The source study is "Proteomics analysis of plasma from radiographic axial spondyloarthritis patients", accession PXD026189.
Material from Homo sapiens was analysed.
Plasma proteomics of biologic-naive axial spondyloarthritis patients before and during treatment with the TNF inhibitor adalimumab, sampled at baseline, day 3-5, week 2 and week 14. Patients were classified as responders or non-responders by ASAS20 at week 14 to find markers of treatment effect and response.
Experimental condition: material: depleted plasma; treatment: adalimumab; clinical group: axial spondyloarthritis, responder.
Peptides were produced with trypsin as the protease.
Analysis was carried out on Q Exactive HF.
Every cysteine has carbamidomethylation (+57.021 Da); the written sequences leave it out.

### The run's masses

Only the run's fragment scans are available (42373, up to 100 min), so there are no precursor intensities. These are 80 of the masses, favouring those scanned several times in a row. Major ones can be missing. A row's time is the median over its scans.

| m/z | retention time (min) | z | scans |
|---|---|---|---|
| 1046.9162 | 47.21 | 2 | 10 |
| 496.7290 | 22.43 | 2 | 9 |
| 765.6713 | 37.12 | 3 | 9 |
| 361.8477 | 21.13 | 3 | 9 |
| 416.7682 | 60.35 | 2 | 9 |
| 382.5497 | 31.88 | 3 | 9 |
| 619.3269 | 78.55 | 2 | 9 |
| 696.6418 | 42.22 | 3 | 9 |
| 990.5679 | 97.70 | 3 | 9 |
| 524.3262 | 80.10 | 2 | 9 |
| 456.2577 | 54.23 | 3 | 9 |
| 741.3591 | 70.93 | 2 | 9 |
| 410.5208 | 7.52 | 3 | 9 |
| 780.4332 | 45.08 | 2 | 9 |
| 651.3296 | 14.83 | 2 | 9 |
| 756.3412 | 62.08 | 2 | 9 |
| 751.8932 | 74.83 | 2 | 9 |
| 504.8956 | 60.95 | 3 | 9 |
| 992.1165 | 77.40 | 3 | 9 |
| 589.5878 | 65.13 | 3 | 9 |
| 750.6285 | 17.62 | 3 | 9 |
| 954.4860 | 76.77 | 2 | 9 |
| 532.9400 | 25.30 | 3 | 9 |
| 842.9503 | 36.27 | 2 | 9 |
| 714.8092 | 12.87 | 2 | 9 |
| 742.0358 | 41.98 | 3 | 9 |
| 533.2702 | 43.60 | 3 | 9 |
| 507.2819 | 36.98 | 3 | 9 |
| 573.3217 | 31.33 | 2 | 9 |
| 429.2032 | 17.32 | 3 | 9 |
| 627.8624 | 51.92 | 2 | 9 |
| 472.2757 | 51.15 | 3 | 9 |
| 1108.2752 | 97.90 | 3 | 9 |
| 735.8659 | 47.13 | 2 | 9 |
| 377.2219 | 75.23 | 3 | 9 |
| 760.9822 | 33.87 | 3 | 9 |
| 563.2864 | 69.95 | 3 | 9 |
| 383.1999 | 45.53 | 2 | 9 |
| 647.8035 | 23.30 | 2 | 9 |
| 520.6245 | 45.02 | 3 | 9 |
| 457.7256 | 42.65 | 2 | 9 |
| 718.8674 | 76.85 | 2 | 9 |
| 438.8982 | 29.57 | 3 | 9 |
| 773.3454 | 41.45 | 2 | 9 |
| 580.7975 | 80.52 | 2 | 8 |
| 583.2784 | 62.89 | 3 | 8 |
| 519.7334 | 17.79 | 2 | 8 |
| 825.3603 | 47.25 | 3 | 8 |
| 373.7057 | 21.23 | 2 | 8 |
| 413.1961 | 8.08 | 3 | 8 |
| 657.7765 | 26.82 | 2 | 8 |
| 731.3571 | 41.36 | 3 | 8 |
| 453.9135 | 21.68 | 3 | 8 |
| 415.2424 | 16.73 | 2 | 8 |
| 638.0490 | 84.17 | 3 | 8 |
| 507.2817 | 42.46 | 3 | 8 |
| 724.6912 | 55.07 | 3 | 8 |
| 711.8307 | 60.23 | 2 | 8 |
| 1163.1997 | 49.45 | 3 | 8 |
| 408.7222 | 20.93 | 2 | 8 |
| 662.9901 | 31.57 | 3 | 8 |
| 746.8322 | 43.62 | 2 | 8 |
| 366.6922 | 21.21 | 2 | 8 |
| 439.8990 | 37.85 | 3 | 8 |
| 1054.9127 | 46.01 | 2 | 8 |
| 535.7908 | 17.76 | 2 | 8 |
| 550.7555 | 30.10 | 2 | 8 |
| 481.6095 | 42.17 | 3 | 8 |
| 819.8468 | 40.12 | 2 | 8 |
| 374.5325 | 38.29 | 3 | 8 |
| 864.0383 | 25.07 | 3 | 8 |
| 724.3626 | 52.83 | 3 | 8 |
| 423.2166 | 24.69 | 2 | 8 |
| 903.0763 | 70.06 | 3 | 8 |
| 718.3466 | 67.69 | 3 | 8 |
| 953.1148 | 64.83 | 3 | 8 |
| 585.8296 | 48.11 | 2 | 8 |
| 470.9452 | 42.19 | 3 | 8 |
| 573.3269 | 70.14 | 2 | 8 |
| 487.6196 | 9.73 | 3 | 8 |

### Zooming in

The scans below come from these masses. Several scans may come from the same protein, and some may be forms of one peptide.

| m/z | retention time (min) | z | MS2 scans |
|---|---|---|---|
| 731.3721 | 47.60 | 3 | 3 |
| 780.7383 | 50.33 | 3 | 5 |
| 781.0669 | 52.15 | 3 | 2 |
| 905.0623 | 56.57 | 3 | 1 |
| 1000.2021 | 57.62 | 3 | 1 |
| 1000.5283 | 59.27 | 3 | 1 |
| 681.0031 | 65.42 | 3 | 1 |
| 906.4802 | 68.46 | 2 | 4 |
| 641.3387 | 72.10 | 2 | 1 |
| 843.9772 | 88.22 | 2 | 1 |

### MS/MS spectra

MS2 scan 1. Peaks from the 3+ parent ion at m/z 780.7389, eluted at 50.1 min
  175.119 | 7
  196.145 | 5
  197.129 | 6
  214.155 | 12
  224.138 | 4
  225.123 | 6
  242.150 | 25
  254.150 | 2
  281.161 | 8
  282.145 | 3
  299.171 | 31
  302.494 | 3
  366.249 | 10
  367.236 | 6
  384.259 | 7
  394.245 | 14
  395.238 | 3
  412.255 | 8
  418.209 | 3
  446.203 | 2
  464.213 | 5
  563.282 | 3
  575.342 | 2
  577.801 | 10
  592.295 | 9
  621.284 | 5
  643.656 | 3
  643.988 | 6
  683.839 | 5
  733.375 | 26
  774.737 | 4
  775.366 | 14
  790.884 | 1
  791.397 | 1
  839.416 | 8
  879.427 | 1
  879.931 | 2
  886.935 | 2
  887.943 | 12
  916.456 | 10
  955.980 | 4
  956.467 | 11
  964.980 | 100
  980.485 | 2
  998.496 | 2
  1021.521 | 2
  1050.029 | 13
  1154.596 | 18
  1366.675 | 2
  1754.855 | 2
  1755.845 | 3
Labelled peaks:
964.98	y17^2+
299.17	b3
733.38	b15^2+
242.15	b2
1154.60	y9
394.25	b4-H2O
1050.03	y19^2+
214.16	a2
887.94	y15^2+
956.47	y17-NH3^2+
916.46	y16^2+
577.80	y9^2+
839.42	y14^2+
412.26	b4
281.16	b3-H2O
175.12	y1
384.26	a4
197.13	internal-VP
225.12	b2-NH3
683.84	y11^2+
464.21	internal-PGPPD
621.28	internal-PPDVPD
774.74	parent-H2O^3+
955.98	y17-H2O^2+
224.14	b2-H2O
563.28	internal-PGPPDV
282.15	b3-NH3
575.34	y4
1021.52	y18^2+
879.93	y15-NH3^2+ 13C
1366.68	y11
790.88	y13^2+
879.43	y15-NH3^2+
Suggested sequence: QLGLPGPPDVPDHAAYHPFRR
Certainty: high, 99%
Protein: Inter-alpha-trypsin inhibitor heavy chain H4 (ITIH4, Q14624)

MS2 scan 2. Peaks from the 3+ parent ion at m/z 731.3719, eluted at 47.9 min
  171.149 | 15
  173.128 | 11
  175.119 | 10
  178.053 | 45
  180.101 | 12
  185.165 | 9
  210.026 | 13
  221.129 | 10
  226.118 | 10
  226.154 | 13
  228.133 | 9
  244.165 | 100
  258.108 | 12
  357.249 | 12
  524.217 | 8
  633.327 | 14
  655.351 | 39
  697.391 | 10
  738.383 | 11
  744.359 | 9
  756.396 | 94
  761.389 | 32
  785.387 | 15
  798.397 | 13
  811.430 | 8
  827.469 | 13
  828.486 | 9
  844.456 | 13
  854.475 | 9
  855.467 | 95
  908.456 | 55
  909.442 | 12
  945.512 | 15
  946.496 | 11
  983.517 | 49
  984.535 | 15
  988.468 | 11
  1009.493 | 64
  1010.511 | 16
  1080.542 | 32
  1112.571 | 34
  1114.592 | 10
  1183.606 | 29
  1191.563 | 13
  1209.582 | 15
Labelled peaks:
244.17	y2
855.47	b8
756.40	b7
1009.49	y8
908.46	y7
983.52	b9
655.35	b6
1112.57	b10
761.39	y6
1080.54	y9
1183.61	b11
171.15	a2
1209.58	y10
633.33	y5
827.47	a8
226.15	y2-H2O
844.46	y7-CH4SO
1191.56	y10-H2O
258.11	internal-QE
357.25	y3
738.38	b7-H2O
988.47	y17-H2O^2+
697.39	y6-CH4SO
228.13	internal-VQ
744.36	y6-NH3
524.22	internal-TFQM[Oxidation]
Suggested sequence: VVNRAN[Deamidated]TVQEATFQM[Oxidation]ELPK
Certainty: medium, 65%
Lower-ranked matches: VVN[Deamidated]RANTVQEATFQM[Oxidation]ELPK - very low, 30%
The doubt is over which residue is modified.
Protein: Inter-alpha-trypsin inhibitor heavy chain H4 (ITIH4, Q14624)

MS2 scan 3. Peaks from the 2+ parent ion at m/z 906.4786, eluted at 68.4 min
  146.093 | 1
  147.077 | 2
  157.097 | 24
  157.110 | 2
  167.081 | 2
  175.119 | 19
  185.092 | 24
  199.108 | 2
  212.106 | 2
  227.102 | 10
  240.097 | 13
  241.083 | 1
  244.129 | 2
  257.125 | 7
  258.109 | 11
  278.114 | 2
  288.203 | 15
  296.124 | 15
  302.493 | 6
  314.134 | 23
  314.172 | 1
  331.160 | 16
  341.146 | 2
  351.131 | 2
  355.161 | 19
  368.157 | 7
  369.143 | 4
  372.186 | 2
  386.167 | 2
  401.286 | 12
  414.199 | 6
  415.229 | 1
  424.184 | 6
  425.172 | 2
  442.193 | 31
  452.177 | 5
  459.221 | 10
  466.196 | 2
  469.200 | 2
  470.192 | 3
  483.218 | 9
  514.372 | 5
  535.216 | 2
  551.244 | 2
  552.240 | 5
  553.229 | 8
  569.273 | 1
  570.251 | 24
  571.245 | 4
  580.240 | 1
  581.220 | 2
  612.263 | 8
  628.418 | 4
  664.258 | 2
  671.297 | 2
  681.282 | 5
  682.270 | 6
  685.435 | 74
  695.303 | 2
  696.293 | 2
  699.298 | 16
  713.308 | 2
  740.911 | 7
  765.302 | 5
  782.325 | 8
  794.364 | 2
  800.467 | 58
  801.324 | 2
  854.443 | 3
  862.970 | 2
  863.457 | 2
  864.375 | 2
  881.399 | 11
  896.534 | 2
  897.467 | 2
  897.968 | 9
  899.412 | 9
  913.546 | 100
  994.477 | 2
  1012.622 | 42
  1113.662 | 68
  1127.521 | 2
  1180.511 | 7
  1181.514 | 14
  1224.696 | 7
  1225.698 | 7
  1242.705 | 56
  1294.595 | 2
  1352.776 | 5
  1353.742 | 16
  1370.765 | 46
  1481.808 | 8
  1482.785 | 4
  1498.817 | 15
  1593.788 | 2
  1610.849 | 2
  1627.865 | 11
Labelled peaks:
913.55	y8
685.44	y6
1113.66	y10
800.47	y7
1242.71	y11
1370.77	y12
1012.62	y9
442.19	b4
570.25	b5
157.10	a2
185.09	b2
314.13	b3
175.12	y1
355.16	internal-PEQ
699.30	b6
1353.74	y12-NH3
296.12	b3-H2O
1498.82	y13
288.20	y2
240.10	internal-EQ-H2O
401.29	y3
258.11	internal-EQ
881.40	b8-H2O
1627.87	y14
227.10	internal-PE
899.41	b8
483.22	internal-PEQQ
897.97	parent-NH3^2+
1481.81	y13-NH3
553.23	b5-NH3
782.33	b7-H2O
612.26	internal-PEQQE
740.91	y13-H2O^2+
257.13	internal-QQ
1225.70	y11-H2O 13C
1224.70	y11-H2O
368.16	internal-EQQ-H2O
682.27	b6-NH3
414.20	a4
424.18	b4-H2O
514.37	y4
552.24	b5-H2O
681.28	b6-H2O
628.42	y5
854.44	y15-NH3^2+
671.30	a6
1127.52	b10
386.17	internal-EQQ
994.48	b9-H2O
199.11	internal-PE-CO
713.31	internal-PEQQET
1610.85	y14-NH3
167.08	b2-H2O
157.11	y1-H2O
897.47	parent-H2O^2+
862.97	y15^2+
Suggested sequence: SPEQQETVLDGNLIIR
Certainty: high, 99%
Protein: Inter-alpha-trypsin inhibitor heavy chain H4 (ITIH4, Q14624)

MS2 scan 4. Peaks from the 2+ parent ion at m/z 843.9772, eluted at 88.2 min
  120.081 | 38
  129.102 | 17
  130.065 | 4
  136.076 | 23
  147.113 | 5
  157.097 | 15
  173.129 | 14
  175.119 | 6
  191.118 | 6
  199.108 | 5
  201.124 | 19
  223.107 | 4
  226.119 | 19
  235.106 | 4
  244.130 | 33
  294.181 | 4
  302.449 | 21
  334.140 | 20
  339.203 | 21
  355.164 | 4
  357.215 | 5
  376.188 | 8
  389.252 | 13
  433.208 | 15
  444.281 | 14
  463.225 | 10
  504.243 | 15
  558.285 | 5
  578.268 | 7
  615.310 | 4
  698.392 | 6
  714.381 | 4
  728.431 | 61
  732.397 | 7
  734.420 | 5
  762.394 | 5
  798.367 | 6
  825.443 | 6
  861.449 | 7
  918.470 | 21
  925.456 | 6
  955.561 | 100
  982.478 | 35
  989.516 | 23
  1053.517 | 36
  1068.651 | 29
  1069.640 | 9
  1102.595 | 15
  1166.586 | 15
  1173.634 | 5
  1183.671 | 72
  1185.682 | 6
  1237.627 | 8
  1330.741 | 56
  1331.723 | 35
Labelled peaks:
955.56	y8
1183.67	y10
728.43	y6
1330.74	y11
120.08	Imm-F
244.13	b3
1068.65	y9
339.20	b4-H2O
201.12	internal-SL
226.12	b3-H2O
129.10	a2
157.10	b2
173.13	internal-SL-CO
389.25	y3
376.19	internal-LFD
732.40	b7
825.44	y7-NH3
175.12	y1
357.22	b4
714.38	b7-H2O
Suggested sequence: GVSLFDIINPEIITR
Certainty: high, 99%
Protein: Cholesteryl ester transfer protein (CETP, P11597)
Likely interfering peptide: SYTVAIAGYALAQM[Oxidation]GR (2+, m/z 844.43): y7 762.39, y8 925.46, y9 982.48, y10 1053.52

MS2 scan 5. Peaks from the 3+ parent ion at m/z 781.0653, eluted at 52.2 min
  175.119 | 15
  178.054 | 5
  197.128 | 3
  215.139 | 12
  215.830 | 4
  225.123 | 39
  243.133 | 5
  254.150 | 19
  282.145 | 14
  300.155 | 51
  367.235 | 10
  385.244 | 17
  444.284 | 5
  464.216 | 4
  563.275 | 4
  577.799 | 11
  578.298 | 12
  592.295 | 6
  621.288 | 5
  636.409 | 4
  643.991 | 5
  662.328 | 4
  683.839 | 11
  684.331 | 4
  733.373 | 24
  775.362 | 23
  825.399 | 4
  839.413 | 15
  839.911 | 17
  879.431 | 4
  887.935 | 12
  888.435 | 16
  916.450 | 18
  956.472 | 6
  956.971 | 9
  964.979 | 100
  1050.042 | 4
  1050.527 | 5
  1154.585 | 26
Labelled peaks:
964.98	y17^2+
300.16	b3
225.12	b2-H2O
1154.59	y9
733.37	y12^2+
916.45	y16^2+
839.91	y14^2+ 13C
888.44	y15^2+ 13C
175.12	y1
839.41	y14^2+
282.15	b3-H2O
215.14	a2
887.94	y15^2+
578.30	y9^2+ 13C
683.84	y11^2+
577.80	y9^2+
956.97	y17-NH3^2+ 13C
956.47	y17-NH3^2+
621.29	internal-PPDVPD
243.13	b2
464.22	internal-PGPPD
879.43	y15-NH3^2+
197.13	internal-VP
Suggested sequence: Q[Deamidated]LGLPGPPDVPDHAAYHPFRR
Certainty: low, 40%
Protein: Inter-alpha-trypsin inhibitor heavy chain H4 (ITIH4, Q14624), if the peptide is right

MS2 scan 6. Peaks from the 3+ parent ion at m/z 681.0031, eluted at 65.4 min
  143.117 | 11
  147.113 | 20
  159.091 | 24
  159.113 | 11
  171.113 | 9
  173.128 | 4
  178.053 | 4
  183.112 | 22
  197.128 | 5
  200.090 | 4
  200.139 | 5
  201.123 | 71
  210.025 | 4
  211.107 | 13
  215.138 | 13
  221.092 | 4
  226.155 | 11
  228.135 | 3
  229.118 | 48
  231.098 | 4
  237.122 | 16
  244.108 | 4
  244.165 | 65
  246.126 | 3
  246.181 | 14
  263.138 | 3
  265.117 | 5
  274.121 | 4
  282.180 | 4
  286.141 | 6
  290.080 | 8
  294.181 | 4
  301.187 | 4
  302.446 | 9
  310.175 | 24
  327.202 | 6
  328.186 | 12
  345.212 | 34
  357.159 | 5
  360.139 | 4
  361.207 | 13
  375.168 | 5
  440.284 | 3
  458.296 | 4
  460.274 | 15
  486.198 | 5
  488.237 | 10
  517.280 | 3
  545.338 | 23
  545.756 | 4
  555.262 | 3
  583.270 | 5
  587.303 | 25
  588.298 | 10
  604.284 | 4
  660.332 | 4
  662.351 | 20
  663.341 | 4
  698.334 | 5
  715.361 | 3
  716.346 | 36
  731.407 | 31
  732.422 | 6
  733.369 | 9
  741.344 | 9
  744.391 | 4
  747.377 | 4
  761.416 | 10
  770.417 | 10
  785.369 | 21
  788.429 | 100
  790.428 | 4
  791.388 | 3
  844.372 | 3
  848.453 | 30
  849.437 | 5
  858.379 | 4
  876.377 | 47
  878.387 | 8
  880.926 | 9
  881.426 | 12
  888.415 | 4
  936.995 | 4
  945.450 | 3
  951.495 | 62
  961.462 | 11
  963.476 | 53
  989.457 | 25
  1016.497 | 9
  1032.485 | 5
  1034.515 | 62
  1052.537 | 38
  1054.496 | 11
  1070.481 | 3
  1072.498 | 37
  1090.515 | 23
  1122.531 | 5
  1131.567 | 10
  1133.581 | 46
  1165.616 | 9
Labelled peaks:
788.43	y7
201.12	internal-SL
244.17	y2
951.50	y8
229.12	internal-EV
876.38	b7
1052.54	y9
1072.50	b9-H2O
716.35	b6
345.21	y3
731.41	y6
989.46	b8
587.30	b5
159.09	Imm-W
1090.52	b9
183.11	internal-SL-H2O
147.11	y1
237.12	internal-TY-CO
211.11	internal-EV-H2O
215.14	internal-LT
328.19	y3-NH3
226.16	y2-H2O
961.46	a8
770.42	y7-H2O
488.24	b4
1165.62	y10
290.08	internal-EC
327.20	y3-H2O
357.16	internal-CLT-H2O
197.13	internal-LT-H2O
698.33	b6-H2O
265.12	internal-TY
375.17	internal-CLT
244.11	internal-GW
221.09	internal-YG
274.12	internal-CL
545.76	b9^2+
360.14	internal-TEE
458.30	y4
231.10	internal-TE
173.13	internal-SL-CO
246.13	internal-CL-CO
440.28	y4-H2O
Suggested sequence: KTEEVECLTYGWSLTPK
Certainty: high, 99%
Protein: Coagulation factor XIII B chain (F13B, P05160)

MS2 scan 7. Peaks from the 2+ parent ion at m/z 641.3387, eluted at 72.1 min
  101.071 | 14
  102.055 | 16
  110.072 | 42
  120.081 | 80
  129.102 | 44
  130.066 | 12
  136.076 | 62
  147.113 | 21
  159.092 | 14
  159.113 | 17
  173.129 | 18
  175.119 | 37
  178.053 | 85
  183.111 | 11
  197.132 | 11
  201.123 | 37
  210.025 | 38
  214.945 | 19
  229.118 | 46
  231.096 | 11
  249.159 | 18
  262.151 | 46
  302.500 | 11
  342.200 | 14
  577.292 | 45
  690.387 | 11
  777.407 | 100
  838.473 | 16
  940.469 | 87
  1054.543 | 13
Labelled peaks:
777.41	y7
940.47	y8
136.08	Imm-Y
229.12	b2
262.15	y2
577.29	y5
201.12	a2
175.12	y1
342.20	b3
Suggested sequence: IDIYSLTVDSR
Certainty: high, 99%
Protein: Inter-alpha-trypsin inhibitor heavy chain H4 (ITIH4, Q14624)

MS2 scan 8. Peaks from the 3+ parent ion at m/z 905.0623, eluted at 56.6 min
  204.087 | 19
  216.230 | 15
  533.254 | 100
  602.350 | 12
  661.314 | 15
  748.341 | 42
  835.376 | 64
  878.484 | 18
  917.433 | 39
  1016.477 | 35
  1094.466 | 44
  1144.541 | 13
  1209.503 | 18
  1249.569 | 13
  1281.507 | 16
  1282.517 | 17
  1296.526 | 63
Labelled peaks:
533.25	y4
835.38	y7
1296.53	y11
1094.47	y9
748.34	y6
917.43	b9
1016.48	b10
1209.50	y10
661.31	y5
1144.54	b11
Suggested sequence: TTGGKDEEVVQCLSDGW[Oxidation]SSQPTCR
Certainty: low, 40%
Protein: Coagulation factor XIII B chain (F13B, P05160), if the peptide is right

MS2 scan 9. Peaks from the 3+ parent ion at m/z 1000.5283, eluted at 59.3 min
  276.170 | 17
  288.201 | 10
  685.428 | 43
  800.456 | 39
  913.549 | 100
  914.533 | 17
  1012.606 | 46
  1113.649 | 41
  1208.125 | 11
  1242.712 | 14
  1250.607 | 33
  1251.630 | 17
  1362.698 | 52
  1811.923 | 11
Labelled peaks:
913.55	y8
1362.70	y24^2+
1012.61	y9
685.43	y6
1113.65	y10
800.46	y7
276.17	b2
1242.71	y11
1811.92	y16
288.20	y2
Suggested sequence: FKPTLSQ[Deamidated]QQ[Deamidated]KSPEQQETVLDGNLIIR
Certainty: very low, 10%
Lower-ranked matches: FKPTLSQ[Deamidated]Q[Deamidated]QKSPEQQETVLDGNLIIR - very low, 10%; FKPTLSQQ[Deamidated]Q[Deamidated]KSPEQQETVLDGNLIIR - very low, 10%; FKPTLSQQQ[Deamidated]KSPEQQ[Deamidated]ETVLDGNLIIR - very low, 5%
The doubt is over which residue is modified.
Protein: Inter-alpha-trypsin inhibitor heavy chain H4 (ITIH4, Q14624), if the peptide is right

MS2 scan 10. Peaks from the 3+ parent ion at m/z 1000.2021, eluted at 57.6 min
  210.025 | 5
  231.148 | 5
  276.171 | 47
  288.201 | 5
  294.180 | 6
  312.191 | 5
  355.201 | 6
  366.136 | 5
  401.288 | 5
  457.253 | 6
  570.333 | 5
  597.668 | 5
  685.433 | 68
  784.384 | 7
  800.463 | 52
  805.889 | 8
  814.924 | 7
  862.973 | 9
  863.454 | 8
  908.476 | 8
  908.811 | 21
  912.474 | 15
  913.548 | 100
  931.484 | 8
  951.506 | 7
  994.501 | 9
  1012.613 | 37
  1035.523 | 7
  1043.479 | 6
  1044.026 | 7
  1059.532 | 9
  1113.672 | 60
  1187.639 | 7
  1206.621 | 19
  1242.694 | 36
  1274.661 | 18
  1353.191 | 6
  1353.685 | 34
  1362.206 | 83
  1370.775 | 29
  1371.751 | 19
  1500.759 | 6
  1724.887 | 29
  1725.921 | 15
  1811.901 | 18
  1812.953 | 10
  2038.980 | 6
Labelled peaks:
913.55	y8
1362.21	y24^2+
685.43	y6
1113.67	y10
800.46	y7
276.17	b2
1012.61	y9
1242.69	y11
1353.69	y24-NH3^2+
1724.89	y15
1370.78	y12
908.81	y24^3+ 13C
1206.62	y21^2+
1371.75	b12
1274.66	b11
1059.53	b9
862.97	y15^2+
931.48	b8
908.48	y24^3+
814.92	b14^2+
1187.64	b10
1500.76	b13
457.25	b4-NH3
1353.19	y24-H2O^2+
294.18	b5^2+
401.29	y3
312.19	internal-PTL
288.20	y2
570.33	b5-NH3
Suggested sequence: FKPTLSQQ[Deamidated]QKSPEQQETVLDGNLIIR
Certainty: low, 50%
Lower-ranked matches: FKPTLSQ[Deamidated]QQKSPEQQETVLDGNLIIR - low, 40%; FKPTLSQQQ[Deamidated]KSPEQQETVLDGNLIIR - very low, 5%
The doubt is over which residue is modified.
Protein: Inter-alpha-trypsin inhibitor heavy chain H4 (ITIH4, Q14624)

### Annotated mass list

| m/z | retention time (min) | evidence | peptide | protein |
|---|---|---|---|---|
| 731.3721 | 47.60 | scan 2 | VVNRAN[Deamidated]TVQEATFQM[Oxidation]ELPK (site uncertain) | ITIH4 |
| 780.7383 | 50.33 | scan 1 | QLGLPGPPDVPDHAAYHPFRR | ITIH4 |
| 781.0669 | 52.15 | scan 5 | Q[Deamidated]LGLPGPPDVPDHAAYHPFRR (only a guess) | ITIH4, if the peptide is right |
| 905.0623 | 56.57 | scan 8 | TTGGKDEEVVQCLSDGW[Oxidation]SSQPTCR (only a guess) | F13B, if the peptide is right |
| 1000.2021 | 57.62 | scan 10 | FKPTLSQQ[Deamidated]QKSPEQQETVLDGNLIIR (site uncertain) | ITIH4 |
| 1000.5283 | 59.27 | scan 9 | FKPTLSQ[Deamidated]QQ[Deamidated]KSPEQQETVLDGNLIIR (only a guess) | ITIH4, if the peptide is right |
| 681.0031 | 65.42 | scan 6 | KTEEVECLTYGWSLTPK | F13B |
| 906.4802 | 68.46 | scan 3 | SPEQQETVLDGNLIIR | ITIH4 |
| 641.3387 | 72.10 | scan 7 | IDIYSLTVDSR | ITIH4 |
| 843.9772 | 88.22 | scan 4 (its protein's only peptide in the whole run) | GVSLFDIINPEIITR | CETP (rests on one peptide) |

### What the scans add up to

- Scans 1, 2, 3, 7 and 10: 5 peptides of Inter-alpha-trypsin inhibitor heavy chain H4 (ITIH4, Q14624). These scans cover residues 33-43, 57-75, 215-240 and 669-689 of its 930 residues. Scans 5 and 9 may belong here too.